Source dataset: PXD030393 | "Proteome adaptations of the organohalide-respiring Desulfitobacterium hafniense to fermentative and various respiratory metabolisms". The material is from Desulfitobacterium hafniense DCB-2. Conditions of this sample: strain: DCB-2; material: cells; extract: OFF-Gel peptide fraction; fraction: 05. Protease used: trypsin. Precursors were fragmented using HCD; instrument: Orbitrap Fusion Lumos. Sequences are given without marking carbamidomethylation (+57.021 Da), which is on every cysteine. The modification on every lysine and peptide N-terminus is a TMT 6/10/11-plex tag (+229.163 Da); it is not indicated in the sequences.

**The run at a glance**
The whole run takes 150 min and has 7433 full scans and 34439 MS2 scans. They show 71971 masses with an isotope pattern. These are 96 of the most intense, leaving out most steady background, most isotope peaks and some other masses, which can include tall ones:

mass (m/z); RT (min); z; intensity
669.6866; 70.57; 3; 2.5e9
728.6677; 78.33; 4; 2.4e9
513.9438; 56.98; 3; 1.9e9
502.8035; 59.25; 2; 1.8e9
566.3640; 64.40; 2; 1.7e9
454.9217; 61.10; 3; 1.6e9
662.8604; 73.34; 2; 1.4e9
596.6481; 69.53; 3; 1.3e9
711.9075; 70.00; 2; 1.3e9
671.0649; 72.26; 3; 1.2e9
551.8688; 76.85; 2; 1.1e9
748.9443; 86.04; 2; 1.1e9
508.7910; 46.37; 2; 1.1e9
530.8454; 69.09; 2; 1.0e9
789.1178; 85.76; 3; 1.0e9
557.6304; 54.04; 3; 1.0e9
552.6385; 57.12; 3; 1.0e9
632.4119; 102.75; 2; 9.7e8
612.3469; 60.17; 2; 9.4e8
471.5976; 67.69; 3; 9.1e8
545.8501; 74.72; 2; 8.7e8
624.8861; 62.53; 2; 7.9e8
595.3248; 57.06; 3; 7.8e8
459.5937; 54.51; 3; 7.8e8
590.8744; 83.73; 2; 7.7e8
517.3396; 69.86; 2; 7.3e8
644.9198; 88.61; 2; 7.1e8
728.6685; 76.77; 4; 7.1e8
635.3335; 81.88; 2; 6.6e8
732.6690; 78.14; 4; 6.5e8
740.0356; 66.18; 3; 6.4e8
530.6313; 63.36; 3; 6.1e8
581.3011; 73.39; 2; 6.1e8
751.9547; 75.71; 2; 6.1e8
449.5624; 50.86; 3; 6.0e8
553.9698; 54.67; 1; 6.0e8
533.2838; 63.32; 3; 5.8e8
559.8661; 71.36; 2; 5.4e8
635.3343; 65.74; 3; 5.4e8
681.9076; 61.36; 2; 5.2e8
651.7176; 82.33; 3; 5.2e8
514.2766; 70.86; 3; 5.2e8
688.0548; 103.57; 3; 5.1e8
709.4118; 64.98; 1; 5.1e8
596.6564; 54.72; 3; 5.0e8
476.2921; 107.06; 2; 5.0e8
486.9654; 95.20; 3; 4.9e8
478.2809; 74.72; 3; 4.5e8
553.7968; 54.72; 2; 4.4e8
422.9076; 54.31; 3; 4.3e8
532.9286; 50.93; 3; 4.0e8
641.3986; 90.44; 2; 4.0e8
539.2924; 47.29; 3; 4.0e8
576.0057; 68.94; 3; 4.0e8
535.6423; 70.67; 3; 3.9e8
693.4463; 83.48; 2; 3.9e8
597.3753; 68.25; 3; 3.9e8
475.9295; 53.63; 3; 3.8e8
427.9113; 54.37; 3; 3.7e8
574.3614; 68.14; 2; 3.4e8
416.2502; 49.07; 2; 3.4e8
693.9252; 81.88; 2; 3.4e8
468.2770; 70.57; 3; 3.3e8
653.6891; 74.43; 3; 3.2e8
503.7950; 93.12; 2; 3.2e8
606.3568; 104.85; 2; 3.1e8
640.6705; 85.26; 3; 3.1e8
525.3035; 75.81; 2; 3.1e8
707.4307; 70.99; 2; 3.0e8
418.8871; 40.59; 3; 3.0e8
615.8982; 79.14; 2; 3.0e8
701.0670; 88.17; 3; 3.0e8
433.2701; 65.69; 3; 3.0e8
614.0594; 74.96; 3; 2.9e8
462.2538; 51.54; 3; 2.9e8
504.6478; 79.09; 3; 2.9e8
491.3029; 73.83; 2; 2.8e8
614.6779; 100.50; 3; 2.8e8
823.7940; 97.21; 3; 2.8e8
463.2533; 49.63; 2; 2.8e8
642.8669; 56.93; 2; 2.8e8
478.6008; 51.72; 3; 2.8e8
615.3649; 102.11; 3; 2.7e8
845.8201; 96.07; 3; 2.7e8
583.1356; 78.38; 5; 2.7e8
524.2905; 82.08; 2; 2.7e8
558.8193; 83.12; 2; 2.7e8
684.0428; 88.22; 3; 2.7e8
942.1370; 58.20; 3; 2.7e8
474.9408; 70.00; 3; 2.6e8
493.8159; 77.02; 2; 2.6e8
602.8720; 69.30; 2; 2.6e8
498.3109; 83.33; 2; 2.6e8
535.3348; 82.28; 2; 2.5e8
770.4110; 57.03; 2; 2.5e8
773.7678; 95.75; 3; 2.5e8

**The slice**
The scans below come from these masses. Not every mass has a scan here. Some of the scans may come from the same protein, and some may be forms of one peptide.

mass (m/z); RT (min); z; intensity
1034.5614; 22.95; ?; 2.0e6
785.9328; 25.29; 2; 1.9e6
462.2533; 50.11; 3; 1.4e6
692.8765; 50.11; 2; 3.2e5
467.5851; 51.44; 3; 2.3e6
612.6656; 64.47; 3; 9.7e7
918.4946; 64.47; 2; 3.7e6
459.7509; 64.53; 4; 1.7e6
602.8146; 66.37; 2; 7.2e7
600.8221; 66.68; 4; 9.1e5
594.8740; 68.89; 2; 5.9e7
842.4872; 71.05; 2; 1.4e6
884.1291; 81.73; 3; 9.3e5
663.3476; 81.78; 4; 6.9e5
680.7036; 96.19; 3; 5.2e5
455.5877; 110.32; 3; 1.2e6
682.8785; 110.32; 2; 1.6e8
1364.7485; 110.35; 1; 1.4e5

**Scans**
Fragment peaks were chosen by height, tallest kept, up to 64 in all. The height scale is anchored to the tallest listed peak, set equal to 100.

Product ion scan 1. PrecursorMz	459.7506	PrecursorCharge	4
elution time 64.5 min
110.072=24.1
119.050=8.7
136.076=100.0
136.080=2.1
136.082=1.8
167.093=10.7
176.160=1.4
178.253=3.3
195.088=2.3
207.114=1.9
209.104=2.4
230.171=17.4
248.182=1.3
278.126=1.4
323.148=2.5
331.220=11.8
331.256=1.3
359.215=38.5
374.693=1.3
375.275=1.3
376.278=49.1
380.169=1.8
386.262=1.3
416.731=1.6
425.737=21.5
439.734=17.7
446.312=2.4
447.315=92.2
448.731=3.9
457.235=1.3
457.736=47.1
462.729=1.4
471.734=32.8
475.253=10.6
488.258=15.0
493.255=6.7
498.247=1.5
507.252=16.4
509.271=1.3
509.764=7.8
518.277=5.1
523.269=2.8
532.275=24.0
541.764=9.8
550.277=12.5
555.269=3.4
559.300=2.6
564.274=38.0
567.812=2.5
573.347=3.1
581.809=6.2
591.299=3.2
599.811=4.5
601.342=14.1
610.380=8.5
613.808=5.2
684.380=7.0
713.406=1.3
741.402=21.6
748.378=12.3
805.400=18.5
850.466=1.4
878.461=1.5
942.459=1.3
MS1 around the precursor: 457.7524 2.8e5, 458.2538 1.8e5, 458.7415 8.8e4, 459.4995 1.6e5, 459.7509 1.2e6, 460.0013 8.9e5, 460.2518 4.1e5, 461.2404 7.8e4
Match: EELM[+15.9949]GHANVYAK, probability 0.99
Protein: Cupin 2 conserved barrel domain protein (Dhaf_0788, B8FWW6)
Fragment assignments:
  110.072 immonium H
  136.076 immonium Y
  167.093 int(GH-CO)
  195.088 int(GH)
  209.104 int(HA)
  230.171 tag ion
  323.148 int(HAN)
  331.220 a1
  359.215 b1
  376.278 y1
  380.169 int(GHAN)
  447.315 y2
  462.729 b6-H2O++
  471.734 b6++
  488.258 b2
  498.247 b7-H2O++
  507.252 b7++
  555.269 b8-H2O++
  564.274 b8++
  573.347 a3
  601.342 b3
  610.380 y3
  613.808 b9++
  684.380 b4-CH4SO
  741.402 b5-CH4SO
  748.378 b4
  805.400 b5
  878.461 b6-CH4SO
  942.459 b6

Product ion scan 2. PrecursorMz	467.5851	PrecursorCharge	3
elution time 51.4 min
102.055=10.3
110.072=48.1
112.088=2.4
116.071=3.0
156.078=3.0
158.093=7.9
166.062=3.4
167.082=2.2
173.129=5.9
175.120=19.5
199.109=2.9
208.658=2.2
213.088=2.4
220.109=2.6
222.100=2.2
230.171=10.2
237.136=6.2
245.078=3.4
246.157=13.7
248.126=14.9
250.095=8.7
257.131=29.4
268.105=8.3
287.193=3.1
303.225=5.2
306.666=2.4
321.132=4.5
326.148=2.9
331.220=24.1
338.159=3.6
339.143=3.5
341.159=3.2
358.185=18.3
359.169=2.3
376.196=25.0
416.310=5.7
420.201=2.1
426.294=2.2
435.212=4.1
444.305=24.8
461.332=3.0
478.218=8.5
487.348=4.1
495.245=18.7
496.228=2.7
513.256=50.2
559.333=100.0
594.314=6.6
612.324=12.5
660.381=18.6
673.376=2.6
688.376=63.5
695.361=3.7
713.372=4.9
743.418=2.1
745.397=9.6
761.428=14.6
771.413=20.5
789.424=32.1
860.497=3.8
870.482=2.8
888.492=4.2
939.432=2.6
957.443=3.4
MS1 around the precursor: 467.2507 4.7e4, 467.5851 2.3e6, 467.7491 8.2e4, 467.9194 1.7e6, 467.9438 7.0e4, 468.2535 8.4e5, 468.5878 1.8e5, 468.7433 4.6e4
Match: no peptide assigned

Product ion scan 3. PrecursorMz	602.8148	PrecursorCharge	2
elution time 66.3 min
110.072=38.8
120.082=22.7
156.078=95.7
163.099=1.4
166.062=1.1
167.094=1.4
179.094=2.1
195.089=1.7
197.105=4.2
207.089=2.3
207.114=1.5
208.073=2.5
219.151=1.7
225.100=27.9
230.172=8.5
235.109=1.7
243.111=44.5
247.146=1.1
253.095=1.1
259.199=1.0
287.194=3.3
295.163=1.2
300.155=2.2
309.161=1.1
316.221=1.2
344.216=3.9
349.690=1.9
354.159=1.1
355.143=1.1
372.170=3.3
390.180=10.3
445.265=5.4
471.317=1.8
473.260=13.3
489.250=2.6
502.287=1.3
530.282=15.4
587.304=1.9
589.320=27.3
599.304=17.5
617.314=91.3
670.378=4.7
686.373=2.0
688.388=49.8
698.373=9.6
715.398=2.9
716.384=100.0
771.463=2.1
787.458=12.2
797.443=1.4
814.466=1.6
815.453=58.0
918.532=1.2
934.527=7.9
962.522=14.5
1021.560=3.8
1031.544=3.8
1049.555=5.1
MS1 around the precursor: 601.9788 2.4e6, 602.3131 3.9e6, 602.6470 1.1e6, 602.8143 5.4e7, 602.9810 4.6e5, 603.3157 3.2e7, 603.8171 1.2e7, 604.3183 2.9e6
Match: GGEGSVVFSH, probability 0.99
Protein: Cupin 2 conserved barrel domain protein (Dhaf_0788, B8FWW6)
Fragment assignments:
  110.072 immonium H
  120.082 immonium F
  156.078 y1
  207.114 int(FS-CO)
  219.151 int(VF-CO)
  225.100 y2-H2O
  230.172 tag ion
  235.109 int(FS)
  243.111 y2
  247.146 int(VF)
  259.199 a1
  287.194 b1
  316.221 a2
  344.216 b2
  372.170 y3-H2O
  390.180 y3
  445.265 a3
  473.260 b3
  489.250 y4
  502.287 a4
  530.282 b4
  589.320 a5
  599.304 b5-H2O
  617.314 b5
  688.388 a6
  698.373 b6-H2O
  716.384 b6
  787.458 a7
  797.443 b7-H2O
  815.453 b7
  934.527 a8
  962.522 b8
  1021.560 a9
  1031.544 b9-H2O
  1049.555 b9

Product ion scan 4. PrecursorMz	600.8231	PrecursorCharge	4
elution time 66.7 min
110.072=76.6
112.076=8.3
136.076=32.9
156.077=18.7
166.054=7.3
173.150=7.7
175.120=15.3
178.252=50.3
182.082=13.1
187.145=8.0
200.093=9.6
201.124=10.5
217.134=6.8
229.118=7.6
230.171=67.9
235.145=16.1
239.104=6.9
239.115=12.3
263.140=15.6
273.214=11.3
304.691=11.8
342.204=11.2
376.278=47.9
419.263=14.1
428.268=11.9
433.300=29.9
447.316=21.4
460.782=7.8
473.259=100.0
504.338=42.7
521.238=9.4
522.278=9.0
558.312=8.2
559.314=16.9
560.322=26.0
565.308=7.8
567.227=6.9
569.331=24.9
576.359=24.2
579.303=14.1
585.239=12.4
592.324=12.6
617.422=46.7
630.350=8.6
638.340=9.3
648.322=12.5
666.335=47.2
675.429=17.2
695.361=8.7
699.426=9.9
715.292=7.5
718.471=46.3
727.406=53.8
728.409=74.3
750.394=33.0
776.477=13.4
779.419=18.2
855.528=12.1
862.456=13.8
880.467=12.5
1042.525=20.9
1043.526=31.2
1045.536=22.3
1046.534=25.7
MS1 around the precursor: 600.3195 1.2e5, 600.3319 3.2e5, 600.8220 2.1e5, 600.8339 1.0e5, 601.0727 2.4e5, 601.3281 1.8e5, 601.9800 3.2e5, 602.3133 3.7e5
Match: YEGSITIGGHENHTVEAK, probability 0.99
Protein: ABC transporter related (Dhaf_3333, B8G2K1)
Fragment assignments:
  110.072 immonium H
  136.076 immonium Y
  230.171 tag ion
  376.278 y1
  447.316 y2
  522.278 b2
  576.359 y3
  579.303 b3
  638.340 y9-H2O++
  648.322 b4-H2O
  666.335 b4
  675.429 y4
  695.361 y11-H2O++
  776.477 y5
  779.419 b5
  862.456 b6-H2O
  880.467 b6

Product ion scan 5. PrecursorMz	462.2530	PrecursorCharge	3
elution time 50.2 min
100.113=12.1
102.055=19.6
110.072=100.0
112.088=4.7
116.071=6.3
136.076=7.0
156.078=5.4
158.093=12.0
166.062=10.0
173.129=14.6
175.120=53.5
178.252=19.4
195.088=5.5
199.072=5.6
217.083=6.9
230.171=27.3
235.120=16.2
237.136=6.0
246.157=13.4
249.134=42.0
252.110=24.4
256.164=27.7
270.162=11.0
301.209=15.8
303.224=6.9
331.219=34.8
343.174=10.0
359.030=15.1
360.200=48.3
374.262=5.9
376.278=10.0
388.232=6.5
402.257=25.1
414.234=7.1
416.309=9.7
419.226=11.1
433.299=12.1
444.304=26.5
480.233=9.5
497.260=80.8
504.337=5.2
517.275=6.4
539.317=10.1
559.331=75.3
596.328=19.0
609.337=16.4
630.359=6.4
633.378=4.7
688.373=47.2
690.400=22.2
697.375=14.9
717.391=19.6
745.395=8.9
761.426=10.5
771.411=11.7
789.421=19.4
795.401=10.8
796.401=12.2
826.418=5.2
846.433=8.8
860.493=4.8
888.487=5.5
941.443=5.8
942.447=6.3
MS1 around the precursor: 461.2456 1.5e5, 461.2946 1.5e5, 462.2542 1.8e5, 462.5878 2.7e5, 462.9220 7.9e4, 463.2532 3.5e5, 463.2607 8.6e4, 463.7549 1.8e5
Match: TIDETVHNAR, probability 0.99
Protein: Cupin 2 conserved barrel domain protein (Dhaf_0788, B8FWW6)
Fragment assignments:
  102.055 immonium E
  110.072 immonium H
  112.088 immonium R-NH3
  158.093 y1-NH3
  175.120 y1
  230.171 tag ion
  237.136 int(VH)
  246.157 y2
  249.134 y4++
  252.110 int(HN)
  303.224 a1
  331.219 b1
  343.174 y3-NH3
  360.200 y3
  416.309 a2
  444.304 b2
  480.233 y4-NH3
  497.260 y4
  559.331 b3
  596.328 y5
  688.373 b4
  697.375 y6
  761.426 a5
  771.411 b5-H2O
  789.421 b5
  826.418 y7
  860.493 a6
  888.487 b6
  941.443 y8
  942.447 y8 isotope

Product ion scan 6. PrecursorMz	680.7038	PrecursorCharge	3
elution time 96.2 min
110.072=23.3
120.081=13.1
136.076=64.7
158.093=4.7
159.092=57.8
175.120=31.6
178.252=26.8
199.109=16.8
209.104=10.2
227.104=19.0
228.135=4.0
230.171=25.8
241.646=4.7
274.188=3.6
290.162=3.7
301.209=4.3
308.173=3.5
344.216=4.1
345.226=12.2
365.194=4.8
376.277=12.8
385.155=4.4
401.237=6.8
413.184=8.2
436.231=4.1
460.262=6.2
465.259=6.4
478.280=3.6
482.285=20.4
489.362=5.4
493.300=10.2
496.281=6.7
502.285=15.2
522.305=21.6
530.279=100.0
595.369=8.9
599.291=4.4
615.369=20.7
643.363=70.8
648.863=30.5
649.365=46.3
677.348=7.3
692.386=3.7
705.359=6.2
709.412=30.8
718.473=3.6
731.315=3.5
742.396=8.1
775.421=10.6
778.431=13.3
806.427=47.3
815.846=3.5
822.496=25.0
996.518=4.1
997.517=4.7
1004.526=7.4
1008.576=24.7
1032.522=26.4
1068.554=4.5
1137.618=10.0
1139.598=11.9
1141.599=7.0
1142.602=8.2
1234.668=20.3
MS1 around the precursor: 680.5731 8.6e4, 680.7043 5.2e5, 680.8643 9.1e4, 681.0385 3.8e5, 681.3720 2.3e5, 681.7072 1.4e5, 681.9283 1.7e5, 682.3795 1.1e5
Match: NGEIYPEWLNIHAVR, probability 0.99
Protein: Putative PAS/PAC sensor protein (Dhaf_4433, B8FVN6)
Fragment assignments:
  110.072 immonium H
  136.076 immonium Y
  158.093 y1-NH3
  159.092 immonium W
  175.120 y1
  199.109 int(PE-CO)
  209.104 int(HA)
  227.104 int(PE)
  228.135 int(LN)
  230.171 tag ion
  241.646 y4++
  274.188 y2
  308.173 int(HAV)
  344.216 b1
  345.226 y3
  365.194 int(NIH)
  401.237 b2
  413.184 int(PEW)
  436.231 int(NIHA)
  465.259 y4-NH3
  478.280 int(LNIH)
  482.285 y4
  496.281 y8-NH3++
  502.285 a3
  530.279 b3
  595.369 y5
  615.369 a4
  643.363 b4
  692.386 y6-NH3
  709.412 y6
  778.431 a5
  806.427 b5
  822.496 y7
  1004.526 a7
  1008.576 y8
  1032.522 b7
  1137.618 y9
  1234.668 y10

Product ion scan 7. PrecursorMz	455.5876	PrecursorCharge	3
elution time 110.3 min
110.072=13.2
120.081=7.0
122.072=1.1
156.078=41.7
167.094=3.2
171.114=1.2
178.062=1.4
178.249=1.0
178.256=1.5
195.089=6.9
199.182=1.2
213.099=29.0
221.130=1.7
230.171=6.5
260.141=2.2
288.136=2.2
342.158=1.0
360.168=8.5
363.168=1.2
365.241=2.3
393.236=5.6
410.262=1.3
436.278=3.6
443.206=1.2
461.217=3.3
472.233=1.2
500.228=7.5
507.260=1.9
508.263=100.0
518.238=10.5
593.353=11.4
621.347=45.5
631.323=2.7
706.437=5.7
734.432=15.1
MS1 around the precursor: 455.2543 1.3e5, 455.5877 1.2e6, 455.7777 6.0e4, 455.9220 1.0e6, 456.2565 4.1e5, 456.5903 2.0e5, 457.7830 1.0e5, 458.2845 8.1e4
Match: YDLLIGTFGH, probability 0.99
Protein: FAD linked oxidase domain protein (Dhaf_4518, B8FWM1)
Fragment assignments:
  110.072 immonium H
  120.081 immonium F
  156.078 y1
  171.114 int(IG)
  195.089 y2-H2O
  213.099 y2
  230.171 tag ion
  342.158 y3-H2O
  360.168 y3
  363.168 int(GTFG)
  365.241 a1
  393.236 b1
  443.206 y4-H2O
  461.217 y4
  500.228 y5-H2O
  508.263 b2
  518.238 y5
  593.353 a3
  621.347 b3
  631.323 y6
  706.437 a4
  734.432 b4

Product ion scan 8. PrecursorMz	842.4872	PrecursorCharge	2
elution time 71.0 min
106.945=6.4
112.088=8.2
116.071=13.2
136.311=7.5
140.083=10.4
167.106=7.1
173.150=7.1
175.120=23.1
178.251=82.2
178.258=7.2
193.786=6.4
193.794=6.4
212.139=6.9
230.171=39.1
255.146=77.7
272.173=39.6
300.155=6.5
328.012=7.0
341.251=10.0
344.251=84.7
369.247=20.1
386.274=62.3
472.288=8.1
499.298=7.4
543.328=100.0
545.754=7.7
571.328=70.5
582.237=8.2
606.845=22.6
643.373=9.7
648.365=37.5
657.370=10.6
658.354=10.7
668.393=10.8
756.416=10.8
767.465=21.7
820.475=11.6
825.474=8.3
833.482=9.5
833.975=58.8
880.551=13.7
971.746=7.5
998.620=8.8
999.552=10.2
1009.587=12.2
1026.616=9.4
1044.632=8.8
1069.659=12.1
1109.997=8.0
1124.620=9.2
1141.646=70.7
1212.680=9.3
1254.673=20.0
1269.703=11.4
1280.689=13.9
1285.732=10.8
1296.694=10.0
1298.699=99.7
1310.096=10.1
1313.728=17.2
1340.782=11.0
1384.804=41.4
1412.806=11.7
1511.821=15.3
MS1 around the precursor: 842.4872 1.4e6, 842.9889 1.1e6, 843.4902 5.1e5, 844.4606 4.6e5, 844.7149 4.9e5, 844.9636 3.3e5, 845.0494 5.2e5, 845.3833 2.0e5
Match: RPTTVLEDATVPR, probability 0.99
Protein: FAD linked oxidase domain protein (Dhaf_4518, B8FWM1)
Fragment assignments:
  112.088 immonium R-NH3
  175.120 y1
  230.171 tag ion
  255.146 y2-NH3
  272.173 y2
  300.155 int(PTT)
  386.274 b1
  472.288 y4
  543.328 y5
  571.328 b8++
  606.845 b9++
  648.365 b10-H2O++
  657.370 b10++
  658.354 y6
  668.393 b4-NH3
  767.465 b5-NH3
  833.482 parent-H2O++
  833.975 parent-NH3++
  880.551 b6-NH3
  998.620 a7
  999.552 y9
  1009.587 b7-NH3
  1026.616 b7
  1124.620 b8-NH3
  1141.646 b8
  1212.680 b9
  1280.689 y12-H2O
  1285.732 a10
  1296.694 b10-NH3
  1298.699 y12
  1313.728 b10
  1384.804 a11
  1412.806 b11

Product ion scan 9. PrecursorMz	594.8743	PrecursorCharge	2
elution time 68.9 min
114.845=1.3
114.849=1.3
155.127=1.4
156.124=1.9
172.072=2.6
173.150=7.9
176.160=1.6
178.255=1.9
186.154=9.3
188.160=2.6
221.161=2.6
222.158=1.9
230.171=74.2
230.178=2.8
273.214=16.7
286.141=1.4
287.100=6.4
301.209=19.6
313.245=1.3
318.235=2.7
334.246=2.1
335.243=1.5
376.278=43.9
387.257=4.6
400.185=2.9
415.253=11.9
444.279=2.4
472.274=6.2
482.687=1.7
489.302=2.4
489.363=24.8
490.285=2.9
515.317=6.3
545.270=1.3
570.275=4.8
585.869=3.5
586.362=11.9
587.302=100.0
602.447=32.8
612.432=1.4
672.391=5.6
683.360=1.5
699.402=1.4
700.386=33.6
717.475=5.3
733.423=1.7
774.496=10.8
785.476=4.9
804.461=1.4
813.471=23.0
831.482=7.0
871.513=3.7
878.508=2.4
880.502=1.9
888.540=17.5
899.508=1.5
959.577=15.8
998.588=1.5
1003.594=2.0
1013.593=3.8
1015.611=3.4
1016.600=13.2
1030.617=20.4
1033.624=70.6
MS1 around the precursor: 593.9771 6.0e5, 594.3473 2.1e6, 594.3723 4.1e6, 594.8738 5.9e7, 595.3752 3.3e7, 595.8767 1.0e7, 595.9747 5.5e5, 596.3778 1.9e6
Match: ANGDIIK, probability 0.99
Protein: FAD linked oxidase domain protein (Dhaf_4518, B8FWM1)
Fragment assignments:
  172.072 int(NG)
  230.171 tag ion
  273.214 a1
  286.141 int(GDI)
  287.100 int(NGD)
  301.209 b1
  376.278 y1
  387.257 a2
  400.185 int(NGDI)
  415.253 b2
  444.279 a3
  472.274 b3
  489.363 y2
  570.275 b4-NH3
  585.869 parent-H2O++
  586.362 parent-NH3++
  587.302 b4
  602.447 y3
  672.391 a5
  683.360 b5-NH3
  700.386 b5
  717.475 y4
  774.496 y5
  785.476 a6
  813.471 b6
  871.513 y6-NH3
  888.540 y6

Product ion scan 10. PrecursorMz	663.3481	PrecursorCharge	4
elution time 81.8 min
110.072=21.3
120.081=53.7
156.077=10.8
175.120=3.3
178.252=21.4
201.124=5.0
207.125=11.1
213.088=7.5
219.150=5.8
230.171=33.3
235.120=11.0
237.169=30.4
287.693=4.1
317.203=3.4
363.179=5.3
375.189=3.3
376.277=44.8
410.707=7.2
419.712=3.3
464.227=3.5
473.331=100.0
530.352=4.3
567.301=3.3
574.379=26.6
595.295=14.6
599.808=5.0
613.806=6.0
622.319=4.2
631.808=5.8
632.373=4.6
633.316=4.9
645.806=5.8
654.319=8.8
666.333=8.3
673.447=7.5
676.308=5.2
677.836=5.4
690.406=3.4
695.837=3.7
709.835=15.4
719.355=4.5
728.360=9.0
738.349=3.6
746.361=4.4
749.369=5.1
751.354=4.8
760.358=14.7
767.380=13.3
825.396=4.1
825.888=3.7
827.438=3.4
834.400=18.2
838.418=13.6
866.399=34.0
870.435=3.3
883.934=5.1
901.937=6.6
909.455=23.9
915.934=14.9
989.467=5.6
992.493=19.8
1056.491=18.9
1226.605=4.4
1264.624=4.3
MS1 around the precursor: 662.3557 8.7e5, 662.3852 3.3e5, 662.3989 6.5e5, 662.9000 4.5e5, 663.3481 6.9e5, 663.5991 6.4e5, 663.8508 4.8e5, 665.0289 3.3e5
Match: SYDATAAM[+15.9949]PHQTPDVFVTPK, probability 0.98
Protein: FAD linked oxidase domain protein (Dhaf_4518, B8FWM1)
Fragment assignments:
  110.072 immonium H
  120.081 immonium F
  201.124 int(VT)
  207.125 int(PH-CO)
  213.088 int(PD)
  230.171 tag ion
  235.120 int(PH)
  237.169 y2++
  287.693 y3++
  317.203 b1
  363.179 int(PHQ)
  376.277 y1
  464.227 int(PHQT)
  473.331 y2
  567.301 a3
  574.379 y3
  595.295 b3
  645.806 b10++
  666.333 b4
  673.447 y4
  676.308 int(PHQTPD)
  709.835 b11++
  749.369 b5-H2O
  751.354 b12-H2O++
  760.358 b12++
  767.380 b5
  838.418 b6
  866.399 b14++
  909.455 b7
  915.934 b15++
  989.467 b16++
  992.493 b8-CH4SO
  1056.491 b8
  1226.605 b10-CH4SO

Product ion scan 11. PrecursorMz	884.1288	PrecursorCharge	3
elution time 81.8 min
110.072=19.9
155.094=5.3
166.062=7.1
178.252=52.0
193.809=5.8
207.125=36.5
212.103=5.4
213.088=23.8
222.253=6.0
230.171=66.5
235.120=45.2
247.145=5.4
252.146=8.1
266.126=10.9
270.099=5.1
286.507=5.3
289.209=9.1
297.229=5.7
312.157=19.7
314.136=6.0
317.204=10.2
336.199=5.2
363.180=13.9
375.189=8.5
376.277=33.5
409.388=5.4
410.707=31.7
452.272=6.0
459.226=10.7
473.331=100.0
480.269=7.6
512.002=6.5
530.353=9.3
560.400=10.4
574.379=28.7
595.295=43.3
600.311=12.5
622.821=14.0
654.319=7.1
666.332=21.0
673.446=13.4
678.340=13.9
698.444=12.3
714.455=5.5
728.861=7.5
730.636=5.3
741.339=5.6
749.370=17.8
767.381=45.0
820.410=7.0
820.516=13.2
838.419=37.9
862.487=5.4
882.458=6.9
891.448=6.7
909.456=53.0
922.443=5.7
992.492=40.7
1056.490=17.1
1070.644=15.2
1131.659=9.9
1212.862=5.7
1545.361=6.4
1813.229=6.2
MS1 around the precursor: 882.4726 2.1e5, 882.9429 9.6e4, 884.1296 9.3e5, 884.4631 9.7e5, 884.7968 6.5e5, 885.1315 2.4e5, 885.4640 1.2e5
The same neutral mass as scan 10, at another charge and at about the same time. The peaks in common include that scan's b5, b6, b7, b8, y1, y2, y3 and y4.
Match: SYDATAAM[+15.9949]PHQTPDVFVTPK, probability 0.98
Protein: FAD linked oxidase domain protein (Dhaf_4518, B8FWM1)
Fragment assignments:
  110.072 immonium H
  207.125 int(PH-CO)
  213.088 int(PD)
  230.171 tag ion
  235.120 int(PH)
  247.145 int(VF)
  266.126 int(HQ)
  289.209 a1
  312.157 int(PDV)
  314.136 int(TPD)
  317.204 b1
  363.180 int(PHQ)
  376.277 y1
  452.272 a2
  459.226 int(PDVF)
  473.331 y2
  480.269 b2
  574.379 y3
  595.295 b3
  666.332 b4
  673.446 y4
  749.370 b5-H2O
  767.381 b5
  820.410 b6-H2O
  820.516 y5
  838.419 b6
  891.448 b7-H2O
  909.456 b7
  992.492 b8-CH4SO
  1056.490 b8
  1131.659 y8

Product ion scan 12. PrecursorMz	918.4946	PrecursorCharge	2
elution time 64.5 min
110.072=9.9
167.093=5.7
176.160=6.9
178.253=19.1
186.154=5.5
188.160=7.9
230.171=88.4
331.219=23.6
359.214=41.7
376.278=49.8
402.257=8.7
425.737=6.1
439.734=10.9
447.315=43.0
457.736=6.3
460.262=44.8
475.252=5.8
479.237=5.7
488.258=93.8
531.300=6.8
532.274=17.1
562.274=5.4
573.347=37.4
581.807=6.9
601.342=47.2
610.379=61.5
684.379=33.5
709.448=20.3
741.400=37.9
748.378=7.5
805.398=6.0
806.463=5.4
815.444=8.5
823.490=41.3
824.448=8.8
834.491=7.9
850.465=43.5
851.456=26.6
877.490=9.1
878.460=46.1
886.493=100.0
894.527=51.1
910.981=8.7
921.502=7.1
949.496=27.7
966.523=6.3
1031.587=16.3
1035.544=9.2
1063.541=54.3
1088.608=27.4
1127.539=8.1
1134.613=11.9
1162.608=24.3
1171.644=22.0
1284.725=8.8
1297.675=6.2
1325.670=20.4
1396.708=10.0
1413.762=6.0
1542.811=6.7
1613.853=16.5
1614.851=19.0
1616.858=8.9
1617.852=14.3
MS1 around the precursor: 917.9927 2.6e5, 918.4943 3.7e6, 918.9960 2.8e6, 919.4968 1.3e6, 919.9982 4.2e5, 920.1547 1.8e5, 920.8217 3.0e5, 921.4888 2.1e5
Same neutral mass as scan 1, at another charge and at about the same time. The peaks in common include that scan's b1, b2, b3, b4, b5, y1, y2 and y3.
Match: EELM[+15.9949]GHANVYAK, probability 0.99
Protein: Cupin 2 conserved barrel domain protein (Dhaf_0788, B8FWW6)
Fragment assignments:
  110.072 immonium H
  230.171 tag ion
  331.219 a1
  359.214 b1
  376.278 y1
  447.315 y2
  460.262 a2
  488.258 b2
  573.347 a3
  601.342 b3
  610.379 y3
  684.379 b4-CH4SO
  709.448 y4
  741.400 b5-CH4SO
  748.378 b4
  805.398 b5
  806.463 y5-NH3
  823.490 y5
  878.460 b6-CH4SO
  886.493 parent-CH4SO++
  894.527 y6
  949.496 b7-CH4SO
  1031.587 y7
  1063.541 b8-CH4SO
  1088.608 y8
  1127.539 b8
  1162.608 b9-CH4SO
  1171.644 y9-CH4SO
  1284.725 y10-CH4SO
  1325.670 b10-CH4SO
  1396.708 b11-CH4SO

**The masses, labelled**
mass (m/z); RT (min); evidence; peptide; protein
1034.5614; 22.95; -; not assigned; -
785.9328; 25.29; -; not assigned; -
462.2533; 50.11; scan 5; TIDETVHNAR; Cupin 2 conserved barrel domain protein (B8FWW6)
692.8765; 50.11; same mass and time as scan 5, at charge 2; TIDETVHNAR; Cupin 2 conserved barrel domain protein (B8FWW6)
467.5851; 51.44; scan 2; not assigned; -
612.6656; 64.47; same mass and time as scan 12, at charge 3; EELM[+15.9949]GHANVYAK; Cupin 2 conserved barrel domain protein (B8FWW6)
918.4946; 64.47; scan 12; EELM[+15.9949]GHANVYAK; Cupin 2 conserved barrel domain protein (B8FWW6)
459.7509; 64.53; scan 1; EELM[+15.9949]GHANVYAK; Cupin 2 conserved barrel domain protein (B8FWW6)
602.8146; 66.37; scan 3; GGEGSVVFSH; Cupin 2 conserved barrel domain protein (B8FWW6)
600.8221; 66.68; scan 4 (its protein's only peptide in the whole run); YEGSITIGGHENHTVEAK; ABC transporter related (B8G2K1) (rests on one peptide)
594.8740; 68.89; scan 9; ANGDIIK; FAD linked oxidase domain protein (B8FWM1)
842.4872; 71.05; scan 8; RPTTVLEDATVPR; FAD linked oxidase domain protein (B8FWM1)
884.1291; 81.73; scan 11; SYDATAAM[+15.9949]PHQTPDVFVTPK; FAD linked oxidase domain protein (B8FWM1)
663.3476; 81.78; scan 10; SYDATAAM[+15.9949]PHQTPDVFVTPK; FAD linked oxidase domain protein (B8FWM1)
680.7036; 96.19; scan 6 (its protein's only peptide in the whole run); NGEIYPEWLNIHAVR; Putative PAS/PAC sensor protein (B8FVN6) (rests on one peptide)
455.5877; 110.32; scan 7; YDLLIGTFGH; FAD linked oxidase domain protein (B8FWM1)
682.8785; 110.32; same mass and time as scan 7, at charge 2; YDLLIGTFGH; FAD linked oxidase domain protein (B8FWM1)
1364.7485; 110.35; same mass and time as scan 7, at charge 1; YDLLIGTFGH; FAD linked oxidase domain protein (B8FWM1)

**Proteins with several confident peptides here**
- Scans 1, 3, 5 and 12: 3 peptides of Cupin 2 conserved barrel domain protein (Dhaf_0788, B8FWW6). These scans cover residues 5-24 and 29-40 of its 114 residues.
- Scans 7, 8, 9, 10 and 11: 4 peptides of FAD linked oxidase domain protein (Dhaf_4518, B8FWM1). These scans cover residues 30-49, 173-179, 335-347 and 364-373 of its 462 residues.